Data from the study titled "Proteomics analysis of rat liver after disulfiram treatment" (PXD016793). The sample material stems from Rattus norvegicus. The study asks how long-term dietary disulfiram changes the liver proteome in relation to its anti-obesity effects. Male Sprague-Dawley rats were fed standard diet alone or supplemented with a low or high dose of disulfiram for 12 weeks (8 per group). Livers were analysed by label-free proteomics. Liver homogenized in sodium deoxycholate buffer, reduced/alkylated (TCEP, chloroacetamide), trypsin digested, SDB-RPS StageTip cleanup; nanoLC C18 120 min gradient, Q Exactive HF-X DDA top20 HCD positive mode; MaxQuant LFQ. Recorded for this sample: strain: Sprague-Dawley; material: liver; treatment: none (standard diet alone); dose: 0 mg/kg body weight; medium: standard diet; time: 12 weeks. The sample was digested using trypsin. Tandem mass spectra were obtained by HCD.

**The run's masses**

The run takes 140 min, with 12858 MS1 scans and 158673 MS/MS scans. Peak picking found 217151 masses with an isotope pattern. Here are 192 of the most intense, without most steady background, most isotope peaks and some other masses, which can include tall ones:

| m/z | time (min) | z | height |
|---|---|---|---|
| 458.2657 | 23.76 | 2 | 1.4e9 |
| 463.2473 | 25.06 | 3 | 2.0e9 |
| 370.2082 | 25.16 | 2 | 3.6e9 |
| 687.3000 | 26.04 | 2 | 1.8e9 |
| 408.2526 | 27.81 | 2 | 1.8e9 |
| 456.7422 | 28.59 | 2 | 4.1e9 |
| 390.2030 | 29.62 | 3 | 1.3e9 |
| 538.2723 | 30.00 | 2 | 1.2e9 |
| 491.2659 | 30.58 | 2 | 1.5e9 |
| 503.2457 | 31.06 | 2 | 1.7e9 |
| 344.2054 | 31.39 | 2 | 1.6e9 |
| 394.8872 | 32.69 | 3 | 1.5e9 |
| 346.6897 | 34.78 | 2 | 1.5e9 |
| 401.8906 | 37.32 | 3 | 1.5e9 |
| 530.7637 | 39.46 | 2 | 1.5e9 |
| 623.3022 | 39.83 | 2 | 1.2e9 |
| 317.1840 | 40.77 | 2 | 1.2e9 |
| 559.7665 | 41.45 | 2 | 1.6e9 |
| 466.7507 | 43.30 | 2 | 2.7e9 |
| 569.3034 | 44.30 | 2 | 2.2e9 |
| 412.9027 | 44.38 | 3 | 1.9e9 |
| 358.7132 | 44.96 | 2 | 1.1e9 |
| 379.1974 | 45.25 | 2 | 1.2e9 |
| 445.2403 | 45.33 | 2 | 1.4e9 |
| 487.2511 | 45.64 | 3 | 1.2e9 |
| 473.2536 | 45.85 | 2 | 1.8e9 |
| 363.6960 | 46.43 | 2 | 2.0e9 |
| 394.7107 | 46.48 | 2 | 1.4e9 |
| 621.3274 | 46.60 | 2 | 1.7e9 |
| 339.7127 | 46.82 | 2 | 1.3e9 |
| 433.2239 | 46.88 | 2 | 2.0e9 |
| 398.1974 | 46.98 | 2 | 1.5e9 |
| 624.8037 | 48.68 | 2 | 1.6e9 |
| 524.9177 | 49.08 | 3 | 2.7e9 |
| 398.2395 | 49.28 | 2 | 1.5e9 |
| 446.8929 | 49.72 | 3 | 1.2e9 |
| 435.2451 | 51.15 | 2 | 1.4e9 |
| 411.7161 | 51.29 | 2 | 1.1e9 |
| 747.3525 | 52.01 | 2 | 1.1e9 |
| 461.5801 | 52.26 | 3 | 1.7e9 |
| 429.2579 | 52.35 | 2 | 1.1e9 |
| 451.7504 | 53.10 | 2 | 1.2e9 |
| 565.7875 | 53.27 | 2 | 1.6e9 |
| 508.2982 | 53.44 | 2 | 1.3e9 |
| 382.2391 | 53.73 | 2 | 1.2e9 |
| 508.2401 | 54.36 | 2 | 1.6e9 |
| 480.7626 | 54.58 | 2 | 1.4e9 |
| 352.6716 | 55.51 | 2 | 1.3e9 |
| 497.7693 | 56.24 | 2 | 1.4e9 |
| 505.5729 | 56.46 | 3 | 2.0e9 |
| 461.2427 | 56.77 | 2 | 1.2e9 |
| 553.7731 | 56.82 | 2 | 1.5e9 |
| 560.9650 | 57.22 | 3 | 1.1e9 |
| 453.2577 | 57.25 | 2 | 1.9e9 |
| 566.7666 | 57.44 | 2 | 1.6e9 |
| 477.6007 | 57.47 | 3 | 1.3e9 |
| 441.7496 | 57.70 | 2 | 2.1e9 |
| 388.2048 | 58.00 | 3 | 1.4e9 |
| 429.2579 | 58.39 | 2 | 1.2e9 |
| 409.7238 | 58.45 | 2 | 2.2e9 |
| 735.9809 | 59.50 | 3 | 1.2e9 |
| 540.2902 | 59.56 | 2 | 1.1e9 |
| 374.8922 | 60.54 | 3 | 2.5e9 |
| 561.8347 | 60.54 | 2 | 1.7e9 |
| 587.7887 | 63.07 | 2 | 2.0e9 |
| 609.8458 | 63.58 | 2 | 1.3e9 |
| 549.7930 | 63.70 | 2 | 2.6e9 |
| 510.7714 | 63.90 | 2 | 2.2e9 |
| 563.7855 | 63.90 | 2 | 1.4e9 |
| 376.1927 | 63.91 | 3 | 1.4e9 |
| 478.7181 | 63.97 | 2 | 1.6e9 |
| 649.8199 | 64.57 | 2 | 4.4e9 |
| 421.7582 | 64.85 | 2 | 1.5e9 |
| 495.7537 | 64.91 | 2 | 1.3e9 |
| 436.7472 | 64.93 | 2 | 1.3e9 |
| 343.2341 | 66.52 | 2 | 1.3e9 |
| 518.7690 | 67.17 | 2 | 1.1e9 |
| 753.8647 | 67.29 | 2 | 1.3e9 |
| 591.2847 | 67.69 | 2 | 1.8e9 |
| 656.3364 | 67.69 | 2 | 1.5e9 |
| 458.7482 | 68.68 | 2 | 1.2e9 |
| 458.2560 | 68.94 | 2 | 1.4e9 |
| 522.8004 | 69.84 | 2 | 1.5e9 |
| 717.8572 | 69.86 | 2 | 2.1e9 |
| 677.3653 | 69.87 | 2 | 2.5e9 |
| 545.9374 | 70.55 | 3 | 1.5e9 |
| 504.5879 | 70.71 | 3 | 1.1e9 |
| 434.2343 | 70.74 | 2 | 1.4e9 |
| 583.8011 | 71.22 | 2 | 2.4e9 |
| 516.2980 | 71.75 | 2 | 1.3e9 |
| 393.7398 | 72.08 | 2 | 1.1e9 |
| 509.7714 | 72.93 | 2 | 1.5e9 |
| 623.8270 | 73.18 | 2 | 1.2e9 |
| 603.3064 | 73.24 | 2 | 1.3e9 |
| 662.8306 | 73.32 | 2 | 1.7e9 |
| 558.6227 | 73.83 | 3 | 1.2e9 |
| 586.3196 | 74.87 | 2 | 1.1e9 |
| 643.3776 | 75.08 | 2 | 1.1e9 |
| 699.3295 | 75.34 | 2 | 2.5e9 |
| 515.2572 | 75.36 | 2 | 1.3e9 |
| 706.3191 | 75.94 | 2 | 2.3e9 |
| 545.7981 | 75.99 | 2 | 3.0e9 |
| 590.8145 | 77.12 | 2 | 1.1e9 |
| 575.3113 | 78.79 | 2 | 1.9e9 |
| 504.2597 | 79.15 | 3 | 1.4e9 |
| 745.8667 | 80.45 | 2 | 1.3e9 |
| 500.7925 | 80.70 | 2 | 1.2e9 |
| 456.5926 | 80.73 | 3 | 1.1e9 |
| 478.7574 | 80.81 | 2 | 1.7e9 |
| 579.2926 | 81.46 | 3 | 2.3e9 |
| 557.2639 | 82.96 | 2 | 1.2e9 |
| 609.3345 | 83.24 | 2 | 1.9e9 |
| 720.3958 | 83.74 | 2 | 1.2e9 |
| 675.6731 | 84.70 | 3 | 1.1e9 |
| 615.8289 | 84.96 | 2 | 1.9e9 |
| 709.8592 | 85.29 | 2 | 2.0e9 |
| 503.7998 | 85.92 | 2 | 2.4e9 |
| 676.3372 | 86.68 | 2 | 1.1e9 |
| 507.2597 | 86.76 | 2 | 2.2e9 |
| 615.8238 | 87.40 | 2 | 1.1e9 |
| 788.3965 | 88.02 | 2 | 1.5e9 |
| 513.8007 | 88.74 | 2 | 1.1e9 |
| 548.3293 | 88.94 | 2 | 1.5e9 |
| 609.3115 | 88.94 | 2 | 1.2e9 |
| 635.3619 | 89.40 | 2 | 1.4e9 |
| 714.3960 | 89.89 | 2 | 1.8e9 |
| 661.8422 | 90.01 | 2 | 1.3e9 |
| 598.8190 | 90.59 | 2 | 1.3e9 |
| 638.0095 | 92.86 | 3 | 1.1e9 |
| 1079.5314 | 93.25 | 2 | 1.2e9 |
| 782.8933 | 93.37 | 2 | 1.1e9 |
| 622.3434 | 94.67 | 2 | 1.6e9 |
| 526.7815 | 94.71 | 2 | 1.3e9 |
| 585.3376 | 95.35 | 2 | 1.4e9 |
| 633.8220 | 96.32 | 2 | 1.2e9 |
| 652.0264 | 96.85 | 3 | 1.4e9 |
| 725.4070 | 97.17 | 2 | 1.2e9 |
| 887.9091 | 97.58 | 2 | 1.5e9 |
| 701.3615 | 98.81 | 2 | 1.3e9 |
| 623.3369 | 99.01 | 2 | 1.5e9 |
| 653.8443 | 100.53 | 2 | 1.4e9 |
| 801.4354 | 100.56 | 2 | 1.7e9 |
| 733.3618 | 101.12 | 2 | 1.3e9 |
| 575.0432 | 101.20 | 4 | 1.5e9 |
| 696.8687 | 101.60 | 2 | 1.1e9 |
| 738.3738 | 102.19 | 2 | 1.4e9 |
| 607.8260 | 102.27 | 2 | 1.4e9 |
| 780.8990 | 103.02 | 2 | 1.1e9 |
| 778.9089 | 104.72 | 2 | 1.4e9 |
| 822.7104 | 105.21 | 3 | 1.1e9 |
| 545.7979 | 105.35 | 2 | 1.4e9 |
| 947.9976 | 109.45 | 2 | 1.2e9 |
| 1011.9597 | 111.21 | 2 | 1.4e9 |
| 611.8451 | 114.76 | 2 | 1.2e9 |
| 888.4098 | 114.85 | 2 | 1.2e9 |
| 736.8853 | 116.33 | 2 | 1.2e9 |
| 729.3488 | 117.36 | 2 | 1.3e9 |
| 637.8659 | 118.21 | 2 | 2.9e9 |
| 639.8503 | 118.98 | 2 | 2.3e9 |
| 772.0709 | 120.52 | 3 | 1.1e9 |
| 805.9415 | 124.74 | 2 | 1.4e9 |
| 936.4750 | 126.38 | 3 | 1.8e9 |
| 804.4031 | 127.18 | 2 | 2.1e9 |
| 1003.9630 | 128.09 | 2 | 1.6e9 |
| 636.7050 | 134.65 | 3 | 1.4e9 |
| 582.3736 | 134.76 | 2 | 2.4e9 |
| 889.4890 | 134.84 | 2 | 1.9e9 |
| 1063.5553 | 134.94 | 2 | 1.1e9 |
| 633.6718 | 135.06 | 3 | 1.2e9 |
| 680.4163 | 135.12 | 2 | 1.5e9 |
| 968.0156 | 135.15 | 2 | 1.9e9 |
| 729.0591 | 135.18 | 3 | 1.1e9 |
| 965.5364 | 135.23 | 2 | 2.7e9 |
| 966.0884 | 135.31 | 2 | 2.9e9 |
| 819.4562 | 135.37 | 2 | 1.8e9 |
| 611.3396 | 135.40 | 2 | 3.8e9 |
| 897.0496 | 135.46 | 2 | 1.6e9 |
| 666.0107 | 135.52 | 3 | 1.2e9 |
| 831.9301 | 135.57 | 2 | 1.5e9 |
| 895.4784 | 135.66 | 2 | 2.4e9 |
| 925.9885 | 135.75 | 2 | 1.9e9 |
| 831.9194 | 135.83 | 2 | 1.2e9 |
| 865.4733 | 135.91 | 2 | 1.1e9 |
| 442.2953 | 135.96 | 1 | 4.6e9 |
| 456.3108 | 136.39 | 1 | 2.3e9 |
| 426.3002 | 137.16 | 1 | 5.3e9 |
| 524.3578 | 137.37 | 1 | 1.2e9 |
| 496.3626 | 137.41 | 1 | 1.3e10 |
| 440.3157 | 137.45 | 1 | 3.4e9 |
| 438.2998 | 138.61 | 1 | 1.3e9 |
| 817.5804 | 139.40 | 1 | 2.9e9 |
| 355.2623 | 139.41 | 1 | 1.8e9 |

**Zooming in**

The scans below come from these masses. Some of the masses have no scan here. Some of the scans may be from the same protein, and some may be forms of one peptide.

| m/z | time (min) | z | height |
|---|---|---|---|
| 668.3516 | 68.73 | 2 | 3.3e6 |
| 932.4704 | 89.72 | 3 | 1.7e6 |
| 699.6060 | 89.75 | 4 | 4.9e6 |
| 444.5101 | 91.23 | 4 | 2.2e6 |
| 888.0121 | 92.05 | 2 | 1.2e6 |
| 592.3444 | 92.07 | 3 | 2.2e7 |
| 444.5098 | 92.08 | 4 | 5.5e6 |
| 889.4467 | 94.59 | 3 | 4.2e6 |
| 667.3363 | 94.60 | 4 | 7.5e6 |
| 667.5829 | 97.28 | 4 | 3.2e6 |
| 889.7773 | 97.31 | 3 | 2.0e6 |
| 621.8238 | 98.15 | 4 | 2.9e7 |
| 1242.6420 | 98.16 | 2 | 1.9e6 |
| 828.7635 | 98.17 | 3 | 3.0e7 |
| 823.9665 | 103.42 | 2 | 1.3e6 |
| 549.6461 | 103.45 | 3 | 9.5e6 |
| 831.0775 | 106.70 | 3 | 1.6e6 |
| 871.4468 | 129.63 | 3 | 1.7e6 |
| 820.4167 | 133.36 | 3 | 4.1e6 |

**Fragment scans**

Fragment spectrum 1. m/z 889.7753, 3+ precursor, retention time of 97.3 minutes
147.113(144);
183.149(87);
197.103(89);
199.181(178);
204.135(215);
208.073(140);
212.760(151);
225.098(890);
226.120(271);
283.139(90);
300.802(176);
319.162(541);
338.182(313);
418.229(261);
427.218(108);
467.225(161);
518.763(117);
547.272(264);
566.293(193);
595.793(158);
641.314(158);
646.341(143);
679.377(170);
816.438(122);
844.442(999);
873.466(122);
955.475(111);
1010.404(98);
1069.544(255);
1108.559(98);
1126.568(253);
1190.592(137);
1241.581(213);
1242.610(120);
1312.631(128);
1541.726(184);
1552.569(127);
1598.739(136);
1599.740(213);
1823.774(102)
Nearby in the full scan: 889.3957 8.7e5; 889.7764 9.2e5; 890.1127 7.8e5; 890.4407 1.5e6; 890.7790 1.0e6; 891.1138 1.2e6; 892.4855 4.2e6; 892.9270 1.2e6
Putative IDs:
1. SHIEVIHGYATFADGPQPTVEVN(+0.98)GK (0.99)
Source protein: Glutathione reductase (Gsr, A0A8I6A0A3)
What each peak is: {"147.113": "y1", "197.103": "a2", "204.135": "y2", "225.098": "b2", "226.120": "internal PQ", "283.139": "internal GPQ", "319.162": "y3", "338.182": "b3", "418.229": "y4", "427.218": "internal PTVE", "467.225": "b4", "518.763": "b9^2+", "547.272": "y5", "566.293": "b5", "641.314": "internal PTVEVN(+0.98)", "646.341": "y6", "679.377": "b6", "816.438": "b7", "844.442": "y8", "873.466": "b8", "955.475": "y9-NH3", "1069.544": "y10", "1108.559": "y11-H2O", "1126.568": "y11", "1190.592": "b11-H2O", "1312.631": "y13", "1541.726": "b14"}

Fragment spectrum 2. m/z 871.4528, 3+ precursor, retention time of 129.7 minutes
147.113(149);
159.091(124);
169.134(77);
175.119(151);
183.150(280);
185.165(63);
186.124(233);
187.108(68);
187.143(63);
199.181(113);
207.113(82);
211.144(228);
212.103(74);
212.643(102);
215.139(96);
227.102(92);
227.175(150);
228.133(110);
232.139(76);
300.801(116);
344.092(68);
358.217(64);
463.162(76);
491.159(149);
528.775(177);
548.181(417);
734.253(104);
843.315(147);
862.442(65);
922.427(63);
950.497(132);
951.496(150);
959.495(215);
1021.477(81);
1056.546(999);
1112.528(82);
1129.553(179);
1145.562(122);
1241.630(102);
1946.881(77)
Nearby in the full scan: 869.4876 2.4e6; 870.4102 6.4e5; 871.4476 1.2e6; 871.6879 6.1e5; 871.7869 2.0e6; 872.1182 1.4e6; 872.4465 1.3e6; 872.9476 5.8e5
Putative IDs:
1. IPLFNTDVDNLEGKPPPVFASEGR (0.90)
Source protein: Pseudouridylate synthase 7 homolog (Pus7, A0A8I5ZQ13)
What each peak is: {"175.119": "y1", "183.150": "a2", "186.124": "internal GK", "211.144": "b2", "228.133": "internal NL", "232.139": "y2", "528.775": "y10^2+", "862.442": "y8", "959.495": "y9", "1056.546": "y10", "1112.528": "b10-NH3", "1129.553": "b10"}

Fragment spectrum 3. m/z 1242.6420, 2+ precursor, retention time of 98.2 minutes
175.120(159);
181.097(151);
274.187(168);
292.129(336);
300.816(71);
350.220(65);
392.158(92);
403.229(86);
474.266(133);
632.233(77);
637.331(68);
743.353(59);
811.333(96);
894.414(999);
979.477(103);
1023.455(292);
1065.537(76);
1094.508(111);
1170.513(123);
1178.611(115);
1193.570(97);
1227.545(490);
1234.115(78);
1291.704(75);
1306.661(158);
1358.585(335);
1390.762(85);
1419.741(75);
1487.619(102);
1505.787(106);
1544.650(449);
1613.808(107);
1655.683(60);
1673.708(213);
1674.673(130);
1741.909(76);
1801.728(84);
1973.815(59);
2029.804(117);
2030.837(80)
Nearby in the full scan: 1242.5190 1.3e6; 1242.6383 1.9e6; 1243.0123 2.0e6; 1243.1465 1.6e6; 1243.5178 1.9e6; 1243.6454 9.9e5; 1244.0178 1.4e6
Putative IDs:
1. LGIQTDDKGHILVDEFQNTNVK (0.90)
Source protein: Glutathione reductase (Gsr, A0A8I6A0A3)
What each peak is: {"743.353": "b7", "979.477": "y8", "1065.537": "b10", "1094.508": "y9", "1178.611": "b11", "1193.570": "y10", "1234.115": "prec-NH3^2+", "1291.704": "b12", "1306.661": "y11", "1390.762": "b13", "1419.741": "y12", "1505.787": "b14", "1613.808": "y14", "1741.909": "y15"}
Probable second peptide in the scan: YQYGGNQEGEMGFEPC(+57.02)YAEVR [z=2] - y1 175.120, y2 274.187, b2 292.129, y3 403.229, y4 474.266, y5 637.331, b7 811.333, y7 894.414, y8 1023.455, y9 1170.513, y10 1227.545, y11 1358.585, y12 1487.619, y13 1544.650

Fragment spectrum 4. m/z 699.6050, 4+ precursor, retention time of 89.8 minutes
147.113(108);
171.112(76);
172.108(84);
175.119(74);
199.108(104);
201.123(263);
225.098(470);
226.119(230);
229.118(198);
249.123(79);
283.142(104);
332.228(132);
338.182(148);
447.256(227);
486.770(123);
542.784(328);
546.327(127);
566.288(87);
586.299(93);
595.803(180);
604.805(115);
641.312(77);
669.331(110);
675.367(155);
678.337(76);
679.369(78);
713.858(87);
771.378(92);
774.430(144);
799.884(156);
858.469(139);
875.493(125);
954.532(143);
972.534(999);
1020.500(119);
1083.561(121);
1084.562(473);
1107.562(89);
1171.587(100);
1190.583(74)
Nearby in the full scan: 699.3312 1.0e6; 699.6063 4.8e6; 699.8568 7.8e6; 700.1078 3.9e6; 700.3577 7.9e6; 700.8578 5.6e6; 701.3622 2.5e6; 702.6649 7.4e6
Compared with scan 1, the neutral mass is about 128.09 Da heavier. Recurring here: scan 1's b2, b3, b5, b6 and y1. Shifted by that mass: scan 1's y2 to 332.228 (y3 here), y3 to 447.256 (y4 here), y4 to 546.327 (y5 here), y5 to 675.367 (y6 here), y6 to 774.430 (y7 here).
Putative IDs:
1. SHIEVIHGYATFADGPQPTVEVN(+0.98)GKK (0.80)
Source protein: Glutathione reductase (Gsr, A0A8I6A0A3), if the peptide is right
What each peak is: {"147.113": "y1", "171.112": "internal PT-CO", "199.108": "internal PT", "201.123": "internal TV", "225.098": "b2", "226.119": "internal PQ", "229.118": "internal EV", "249.123": "internal TF", "283.142": "internal GPQ", "332.228": "y3", "338.182": "b3", "447.256": "y4", "486.770": "y9^2+", "546.327": "y5", "566.288": "b5", "595.803": "b11-H2O^2+", "604.805": "b11^2+", "641.312": "internal PTVEVN(+0.98)", "669.331": "b12-H2O^2+", "675.367": "y6", "678.337": "b12^2+", "679.369": "b6", "713.858": "b13^2+", "771.378": "b14^2+", "774.430": "y7", "799.884": "b15^2+", "858.469": "y8-NH3", "875.493": "y8", "954.532": "y9-H2O", "972.534": "y9", "1083.561": "y10-NH3", "1107.562": "b10", "1190.583": "b11-H2O"}

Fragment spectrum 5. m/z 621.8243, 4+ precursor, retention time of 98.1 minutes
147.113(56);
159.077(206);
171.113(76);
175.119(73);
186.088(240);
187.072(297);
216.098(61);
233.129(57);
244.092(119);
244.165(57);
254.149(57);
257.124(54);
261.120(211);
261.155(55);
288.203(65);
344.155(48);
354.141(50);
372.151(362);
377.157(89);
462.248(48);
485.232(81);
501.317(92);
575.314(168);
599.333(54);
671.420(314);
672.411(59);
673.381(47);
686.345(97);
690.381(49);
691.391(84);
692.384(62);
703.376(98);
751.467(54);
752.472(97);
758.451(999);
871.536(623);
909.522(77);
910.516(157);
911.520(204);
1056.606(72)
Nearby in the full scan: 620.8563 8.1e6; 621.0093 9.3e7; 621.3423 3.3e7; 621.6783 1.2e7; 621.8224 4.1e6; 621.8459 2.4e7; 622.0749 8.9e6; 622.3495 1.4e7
Putative IDs:
1. LGIQTDDKGHILVDEFQNTNVK (0.60)
Source protein: Glutathione reductase (Gsr, A0A8I6A0A3), if the peptide is right
What each peak is: {"147.113": "y1", "171.113": "b2", "575.314": "y5", "686.345": "y6-NH3", "703.376": "y6"}

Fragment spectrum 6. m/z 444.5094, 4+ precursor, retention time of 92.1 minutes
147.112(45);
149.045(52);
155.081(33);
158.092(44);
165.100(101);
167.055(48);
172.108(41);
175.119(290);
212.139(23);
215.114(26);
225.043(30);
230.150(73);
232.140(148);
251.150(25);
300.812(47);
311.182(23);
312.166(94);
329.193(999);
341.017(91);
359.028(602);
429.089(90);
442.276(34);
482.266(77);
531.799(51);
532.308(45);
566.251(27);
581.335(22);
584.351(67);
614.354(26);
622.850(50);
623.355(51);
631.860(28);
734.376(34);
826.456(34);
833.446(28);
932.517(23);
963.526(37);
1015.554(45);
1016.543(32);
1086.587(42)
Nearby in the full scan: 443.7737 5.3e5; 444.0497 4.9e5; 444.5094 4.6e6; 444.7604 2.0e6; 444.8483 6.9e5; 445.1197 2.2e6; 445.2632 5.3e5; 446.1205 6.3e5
Putative IDs:
1. KTPSGLELHVVTALPGR (0.99)
Source protein: Glutathione reductase (Gsr, A0A8I6A0A3)
What each peak is: {"155.081": "internal PG", "158.092": "y1-NH3", "165.100": "y3^2+", "175.119": "y1", "212.139": "b2-H2O", "215.114": "y2-NH3", "230.150": "b2", "232.140": "y2", "251.150": "internal LH", "311.182": "y3-H2O", "312.166": "y3-NH3", "329.193": "y3", "442.276": "y4", "482.266": "b9^2+", "531.799": "b10^2+", "581.335": "b11^2+", "622.850": "b12-H2O^2+", "623.355": "b12-H2O^2+ M+1", "631.860": "b12^2+", "963.526": "b9"}

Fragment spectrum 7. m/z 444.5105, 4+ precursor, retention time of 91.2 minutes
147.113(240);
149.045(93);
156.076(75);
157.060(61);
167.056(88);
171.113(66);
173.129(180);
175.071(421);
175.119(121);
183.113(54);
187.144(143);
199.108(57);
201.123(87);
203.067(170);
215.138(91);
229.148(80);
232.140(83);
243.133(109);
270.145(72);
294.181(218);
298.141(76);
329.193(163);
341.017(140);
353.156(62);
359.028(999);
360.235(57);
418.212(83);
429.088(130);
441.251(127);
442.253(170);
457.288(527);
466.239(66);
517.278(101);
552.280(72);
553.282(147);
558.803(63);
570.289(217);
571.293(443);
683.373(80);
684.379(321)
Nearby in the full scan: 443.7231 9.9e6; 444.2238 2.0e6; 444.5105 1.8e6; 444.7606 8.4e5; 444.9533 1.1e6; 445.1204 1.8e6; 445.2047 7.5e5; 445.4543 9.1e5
Putative IDs:
1. TPSGLELHVVTALPGRK (0.75)
Source protein: Glutathione reductase (Gsr, A0A8I6A0A3), if the peptide is right
What each peak is: {"147.113": "y1", "171.113": "a2", "199.108": "b2", "229.148": "y4^2+", "360.235": "y3", "457.288": "y4", "558.803": "b11-H2O^2+"}

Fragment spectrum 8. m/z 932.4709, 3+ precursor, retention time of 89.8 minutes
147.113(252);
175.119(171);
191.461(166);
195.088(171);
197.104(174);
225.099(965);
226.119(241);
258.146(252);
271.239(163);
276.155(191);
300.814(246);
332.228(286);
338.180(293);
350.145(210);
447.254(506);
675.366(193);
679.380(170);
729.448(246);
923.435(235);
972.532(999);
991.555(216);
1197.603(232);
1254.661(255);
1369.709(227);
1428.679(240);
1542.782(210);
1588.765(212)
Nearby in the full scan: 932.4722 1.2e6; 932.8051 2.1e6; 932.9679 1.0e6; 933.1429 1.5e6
Against scan 1, the neutral mass is about 128.09 Da heavier. Recurring here: scan 1's b2, b3, b6 and y1. Moved by the same mass: scan 1's y2 to 332.228 (y3 here), y3 to 447.254 (y4 here), y5 to 675.366 (y6 here), y8 to 972.532 (y9 here), y11 to 1254.661 (y12 here).
Putative IDs:
1. SHIEVIHGYATFADGPQPTVEVN(+0.98)GKK (0.90)
Source protein: Glutathione reductase (Gsr, A0A8I6A0A3)
What each peak is: {"147.113": "y1", "195.088": "internal HG", "197.104": "a2", "225.099": "b2", "226.119": "internal PQ", "332.228": "y3", "338.180": "b3", "447.254": "y4", "675.366": "y6", "679.380": "b6", "972.532": "y9", "1254.661": "y12", "1369.709": "y13"}

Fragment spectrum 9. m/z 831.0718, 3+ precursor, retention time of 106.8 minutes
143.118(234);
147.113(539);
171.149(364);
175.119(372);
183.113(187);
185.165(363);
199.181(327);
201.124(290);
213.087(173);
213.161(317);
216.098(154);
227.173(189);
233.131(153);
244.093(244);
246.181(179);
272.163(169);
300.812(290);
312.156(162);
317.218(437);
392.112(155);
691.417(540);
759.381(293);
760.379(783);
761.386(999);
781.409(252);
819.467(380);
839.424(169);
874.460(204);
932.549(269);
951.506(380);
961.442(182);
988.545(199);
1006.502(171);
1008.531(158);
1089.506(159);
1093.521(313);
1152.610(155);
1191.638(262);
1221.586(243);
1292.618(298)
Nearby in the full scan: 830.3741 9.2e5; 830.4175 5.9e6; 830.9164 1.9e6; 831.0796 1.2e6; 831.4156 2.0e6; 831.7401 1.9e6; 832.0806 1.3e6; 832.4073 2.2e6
Putative IDs:
1. VVGIHM(+15.99)QGIGC(+57.02)DEM(+15.99)LQGFAVAVK (0.90)
Source protein: Glutathione reductase (Gsr, A0A8I6A0A3)
What each peak is: {"147.113": "y1", "171.149": "a2", "246.181": "y2", "317.218": "y3", "392.112": "internal DEM(+15.99)", "691.417": "y7", "781.409": "b7", "819.467": "y8", "932.549": "y9", "951.506": "b9", "1008.531": "b10"}

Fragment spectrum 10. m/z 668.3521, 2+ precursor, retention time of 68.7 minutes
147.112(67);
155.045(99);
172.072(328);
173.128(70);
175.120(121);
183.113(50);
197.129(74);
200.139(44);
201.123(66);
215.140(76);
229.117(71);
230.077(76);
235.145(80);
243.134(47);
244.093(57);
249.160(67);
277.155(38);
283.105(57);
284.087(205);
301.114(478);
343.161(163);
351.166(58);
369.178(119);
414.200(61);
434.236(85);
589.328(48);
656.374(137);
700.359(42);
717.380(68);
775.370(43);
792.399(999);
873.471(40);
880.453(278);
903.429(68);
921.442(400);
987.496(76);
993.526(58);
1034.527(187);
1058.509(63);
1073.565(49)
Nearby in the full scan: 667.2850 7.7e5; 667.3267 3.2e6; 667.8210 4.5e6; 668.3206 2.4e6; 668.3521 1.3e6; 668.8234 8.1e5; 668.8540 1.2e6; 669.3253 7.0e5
Putative IDs:
1. LN(+0.98)NIYQNNLTK (0.98)
Source protein: Glutathione reductase (Gsr, A0A8I6A0A3)
What each peak is: {"147.112": "y1", "201.123": "a2", "229.117": "b2", "343.161": "b3", "589.328": "y5", "700.359": "y6-NH3", "717.380": "y6", "880.453": "y7", "993.526": "y8"}

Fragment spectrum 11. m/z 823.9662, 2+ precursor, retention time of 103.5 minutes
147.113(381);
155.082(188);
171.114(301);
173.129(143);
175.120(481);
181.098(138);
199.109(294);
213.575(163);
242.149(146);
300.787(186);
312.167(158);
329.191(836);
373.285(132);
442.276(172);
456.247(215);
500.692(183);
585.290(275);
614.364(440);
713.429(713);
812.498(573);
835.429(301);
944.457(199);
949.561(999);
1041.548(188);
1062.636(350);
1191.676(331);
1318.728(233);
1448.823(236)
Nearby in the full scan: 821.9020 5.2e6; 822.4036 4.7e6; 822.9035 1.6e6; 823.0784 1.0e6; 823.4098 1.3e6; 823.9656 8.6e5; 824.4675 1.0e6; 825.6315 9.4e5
Relative to scan 6, this peptide measures about 128.09 Da lighter. The peaks in common include scan 6's y1, y3 and y4. Shifted by that mass: that scan's b9 to 835.429 (b8 here).
Putative IDs:
1. TPSGLELHVVTALPGR (0.99)
Source protein: Glutathione reductase (Gsr, A0A8I6A0A3)
What each peak is: {"155.082": "internal PG", "171.114": "a2", "175.120": "y1", "181.098": "b2-H2O", "199.109": "b2", "312.167": "y3-NH3", "329.191": "y3", "442.276": "y4", "456.247": "b5", "585.290": "b6", "614.364": "y6", "713.429": "y7", "812.498": "y8", "835.429": "b8", "949.561": "y9", "1062.636": "y10", "1191.676": "y11", "1318.728": "b13", "1448.823": "y14"}

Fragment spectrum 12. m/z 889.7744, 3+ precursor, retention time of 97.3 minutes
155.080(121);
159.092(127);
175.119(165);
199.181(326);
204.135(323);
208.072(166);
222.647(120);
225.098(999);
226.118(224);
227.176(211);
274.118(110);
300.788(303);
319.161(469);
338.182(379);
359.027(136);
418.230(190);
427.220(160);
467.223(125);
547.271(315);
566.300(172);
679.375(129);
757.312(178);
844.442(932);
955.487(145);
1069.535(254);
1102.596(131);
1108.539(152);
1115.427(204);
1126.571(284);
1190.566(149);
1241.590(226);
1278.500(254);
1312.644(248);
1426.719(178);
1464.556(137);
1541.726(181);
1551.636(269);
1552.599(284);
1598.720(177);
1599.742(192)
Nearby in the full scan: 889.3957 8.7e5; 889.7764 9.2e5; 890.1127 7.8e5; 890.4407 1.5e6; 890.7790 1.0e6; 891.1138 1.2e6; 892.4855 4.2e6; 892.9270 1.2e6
Same precursor as scan 1 and at about the same time. The peaks in common include scan 1's y2, y3, y4, y5, y8, y10, y11 and y13.
Putative IDs:
1. SHIEVIHGYATFADGPQPTVEVN(+0.98)GK (0.99)
Source protein: Glutathione reductase (Gsr, A0A8I6A0A3)
What each peak is: {"155.080": "internal GP", "204.135": "y2", "225.098": "b2", "226.118": "internal PQ", "319.161": "y3", "338.182": "b3", "418.230": "y4", "427.220": "internal PTVE", "467.223": "b4", "547.271": "y5", "566.300": "b5", "679.375": "b6", "844.442": "y8", "955.487": "y9-NH3", "1069.535": "y10", "1126.571": "y11", "1241.590": "y12", "1312.644": "y13", "1426.719": "b13", "1541.726": "b14"}

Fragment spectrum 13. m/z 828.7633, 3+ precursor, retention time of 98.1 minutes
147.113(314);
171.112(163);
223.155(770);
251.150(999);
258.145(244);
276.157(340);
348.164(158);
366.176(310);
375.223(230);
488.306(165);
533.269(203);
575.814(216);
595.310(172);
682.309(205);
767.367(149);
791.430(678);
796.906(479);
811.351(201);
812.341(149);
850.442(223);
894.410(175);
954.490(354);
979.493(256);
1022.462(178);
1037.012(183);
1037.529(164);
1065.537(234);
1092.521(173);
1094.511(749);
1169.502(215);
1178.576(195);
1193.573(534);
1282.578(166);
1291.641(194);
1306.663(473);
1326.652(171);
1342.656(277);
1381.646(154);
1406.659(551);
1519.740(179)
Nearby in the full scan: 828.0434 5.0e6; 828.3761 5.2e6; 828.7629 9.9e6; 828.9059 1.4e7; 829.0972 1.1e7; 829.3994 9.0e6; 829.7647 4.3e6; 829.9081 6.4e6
Same neutral mass as scan 3, in a different charge state and at about the same time. Shared peaks include scan 3's b10, y8, y9, y10 and y11.
Putative IDs:
1. LGIQTDDKGHILVDEFQNTNVK (0.90)
Source protein: Glutathione reductase (Gsr, A0A8I6A0A3)
What each peak is: {"147.113": "y1", "171.112": "b2", "533.269": "b10^2+", "850.442": "y7", "979.493": "y8", "1037.012": "y18^2+", "1065.537": "b10", "1092.521": "y19-NH3^2+", "1094.511": "y9", "1193.573": "y10", "1306.663": "y11"}
Probable second peptide in the scan: GSGQGDSLYPVGYLDK [z=2] - y3 375.223, y5 595.310, y7 791.430, y8 954.490, y12 1326.652

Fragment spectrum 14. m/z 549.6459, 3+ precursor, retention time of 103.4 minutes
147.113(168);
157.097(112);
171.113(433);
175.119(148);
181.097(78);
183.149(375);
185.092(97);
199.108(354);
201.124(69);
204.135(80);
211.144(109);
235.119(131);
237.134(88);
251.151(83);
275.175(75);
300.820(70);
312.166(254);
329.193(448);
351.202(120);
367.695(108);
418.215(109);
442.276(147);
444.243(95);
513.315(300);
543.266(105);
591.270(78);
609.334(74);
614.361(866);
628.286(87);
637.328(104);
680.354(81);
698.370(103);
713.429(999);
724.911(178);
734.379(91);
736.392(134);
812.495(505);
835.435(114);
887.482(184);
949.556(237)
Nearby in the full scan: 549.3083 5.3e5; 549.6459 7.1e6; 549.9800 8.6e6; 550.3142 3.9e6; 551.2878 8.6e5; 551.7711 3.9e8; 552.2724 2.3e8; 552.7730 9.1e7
Same neutral mass as scan 11, at another charge and at about the same time. Recurring here: that scan's b8, y1, y3, y4, y6, y7, y8 and y9.
Putative IDs:
1. TPSGLELHVVTALPGR (0.99)
Source protein: Glutathione reductase (Gsr, A0A8I6A0A3)
What each peak is: {"157.097": "internal PS-CO", "171.113": "a2", "175.119": "y1", "181.097": "b2-H2O", "183.149": "internal LP-CO", "185.092": "internal PS", "199.108": "b2", "201.124": "internal VT", "211.144": "internal LP", "237.134": "internal HV", "251.151": "internal LH", "312.166": "y3-NH3", "329.193": "y3", "418.215": "b8^2+", "442.276": "y4", "513.315": "y5", "614.361": "y6", "680.354": "b7-H2O", "698.370": "b7", "713.429": "y7", "724.911": "y14^2+", "812.495": "y8", "835.435": "b8", "949.556": "y9"}

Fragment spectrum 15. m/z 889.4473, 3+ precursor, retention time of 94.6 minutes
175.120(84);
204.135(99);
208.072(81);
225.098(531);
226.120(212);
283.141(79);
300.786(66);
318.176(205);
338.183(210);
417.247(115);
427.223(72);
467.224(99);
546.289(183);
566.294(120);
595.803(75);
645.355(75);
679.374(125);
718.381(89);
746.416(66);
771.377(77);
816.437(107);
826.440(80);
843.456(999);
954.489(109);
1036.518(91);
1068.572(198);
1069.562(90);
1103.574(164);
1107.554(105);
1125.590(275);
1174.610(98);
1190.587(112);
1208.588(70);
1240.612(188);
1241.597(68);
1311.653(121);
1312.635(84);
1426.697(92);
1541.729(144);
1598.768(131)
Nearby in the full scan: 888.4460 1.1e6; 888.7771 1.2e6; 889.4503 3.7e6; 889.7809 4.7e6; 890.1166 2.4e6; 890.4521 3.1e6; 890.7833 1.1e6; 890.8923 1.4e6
Compared with scan 12, the neutral mass is about 0.98 Da lighter. Shared peaks include that scan's b2, b3, b4, b5, b6, b13, b14 and y2. Shifted by that mass: that scan's y3 to 318.176, y4 to 417.247, y5 to 546.289, y8 to 843.456, y10 to 1068.572.
Putative IDs:
1. SHIEVIHGYATFADGPQPTVEVNGK (0.99)
Source protein: Glutathione reductase (Gsr, A0A8I6A0A3)
What each peak is: {"204.135": "y2", "225.098": "b2", "226.120": "internal PQ", "283.141": "internal GPQ", "318.176": "y3", "338.183": "b3", "417.247": "y4", "467.224": "b4", "546.289": "y5", "566.294": "b5", "595.803": "b11-H2O^2+", "645.355": "y6", "679.374": "b6", "746.416": "y7", "771.377": "b14^2+", "816.437": "b7", "826.440": "y8-NH3", "843.456": "y8", "954.489": "y9-NH3", "1036.518": "b9", "1068.572": "y10", "1107.554": "b10", "1125.590": "y11", "1190.587": "b11-H2O", "1208.588": "b11", "1240.612": "y12", "1311.653": "y13", "1426.697": "b13", "1541.729": "b14", "1598.768": "b15"}

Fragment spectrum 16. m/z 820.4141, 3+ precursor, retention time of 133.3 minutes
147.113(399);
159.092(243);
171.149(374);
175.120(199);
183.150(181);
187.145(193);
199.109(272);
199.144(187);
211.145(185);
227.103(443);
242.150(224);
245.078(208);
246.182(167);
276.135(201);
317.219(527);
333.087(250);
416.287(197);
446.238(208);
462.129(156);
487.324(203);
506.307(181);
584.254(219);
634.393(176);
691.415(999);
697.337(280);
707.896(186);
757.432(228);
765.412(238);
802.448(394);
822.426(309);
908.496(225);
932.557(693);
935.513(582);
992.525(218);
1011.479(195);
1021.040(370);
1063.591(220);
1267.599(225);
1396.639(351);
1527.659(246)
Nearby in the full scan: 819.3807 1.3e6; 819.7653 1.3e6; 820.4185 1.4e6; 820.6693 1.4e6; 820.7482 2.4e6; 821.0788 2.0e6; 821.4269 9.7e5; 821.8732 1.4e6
Compared with scan 9, this peptide measures about 31.97 Da lighter. The peaks in common include scan 9's y1, y2, y3, y7 and y9.
Putative IDs:
1. VVGIHMQGIGC(+57.02)DEMLQGFAVAVK (0.99)
Source protein: Glutathione reductase (Gsr, A0A8I6A0A3)
What each peak is: {"147.113": "y1", "171.149": "a2", "199.144": "b2", "242.150": "internal LQ", "245.078": "internal DE", "246.182": "y2", "276.135": "internal GFA", "317.219": "y3", "333.087": "internal GC(+57.02)D", "416.287": "y4", "446.238": "internal LQGF", "462.129": "internal GC(+57.02)DE", "487.324": "y5", "506.307": "b5", "634.393": "y6", "691.415": "y7", "765.412": "b7", "802.448": "y8-NH3", "822.426": "b8", "932.557": "y9", "935.513": "b9", "992.525": "b10", "1063.591": "y10", "1267.599": "b12", "1396.639": "b13", "1527.659": "b14"}

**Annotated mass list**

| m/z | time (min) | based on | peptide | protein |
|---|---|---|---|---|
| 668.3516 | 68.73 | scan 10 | LN(+0.98)NIYQNNLTK | Gsr |
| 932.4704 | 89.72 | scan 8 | SHIEVIHGYATFADGPQPTVEVN(+0.98)GKK | Gsr |
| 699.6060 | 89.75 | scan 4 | SHIEVIHGYATFADGPQPTVEVN(+0.98)GKK (uncertain) | Gsr, if the peptide is right |
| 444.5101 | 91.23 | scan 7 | TPSGLELHVVTALPGRK (uncertain) | Gsr, if the peptide is right |
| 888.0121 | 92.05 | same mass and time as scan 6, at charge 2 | KTPSGLELHVVTALPGR | Gsr |
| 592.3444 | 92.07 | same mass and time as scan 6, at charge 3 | KTPSGLELHVVTALPGR | Gsr |
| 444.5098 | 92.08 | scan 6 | KTPSGLELHVVTALPGR | Gsr |
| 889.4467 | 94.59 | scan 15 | SHIEVIHGYATFADGPQPTVEVNGK | Gsr |
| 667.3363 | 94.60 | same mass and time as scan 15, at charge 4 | SHIEVIHGYATFADGPQPTVEVNGK | Gsr |
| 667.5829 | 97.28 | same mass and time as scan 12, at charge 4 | SHIEVIHGYATFADGPQPTVEVN(+0.98)GK | Gsr |
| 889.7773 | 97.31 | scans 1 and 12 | SHIEVIHGYATFADGPQPTVEVN(+0.98)GK | Gsr |
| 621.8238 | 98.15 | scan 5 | LGIQTDDKGHILVDEFQNTNVK (uncertain) | Gsr, if the peptide is right |
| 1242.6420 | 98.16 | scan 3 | LGIQTDDKGHILVDEFQNTNVK | Gsr |
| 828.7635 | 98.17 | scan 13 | LGIQTDDKGHILVDEFQNTNVK | Gsr |
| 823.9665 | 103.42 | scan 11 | TPSGLELHVVTALPGR | Gsr |
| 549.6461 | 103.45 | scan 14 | TPSGLELHVVTALPGR | Gsr |
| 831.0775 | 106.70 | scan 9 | VVGIHM(+15.99)QGIGC(+57.02)DEM(+15.99)LQGFAVAVK | Gsr |
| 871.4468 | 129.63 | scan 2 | IPLFNTDVDNLEGKPPPVFASEGR | Pus7 |
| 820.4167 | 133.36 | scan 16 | VVGIHMQGIGC(+57.02)DEMLQGFAVAVK | Gsr |

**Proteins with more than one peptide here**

- Scans 1, 3, 6, 8, 9, 10, 11, 12, 13, 14, 15 and 16: 7 peptides of Glutathione reductase (Gsr, A0A8I6A0A3). These scans cover residues 134-170, 280-296, 327-348 and 454-476 of its 502 residues. Scans 4, 5 and 7 may belong here too.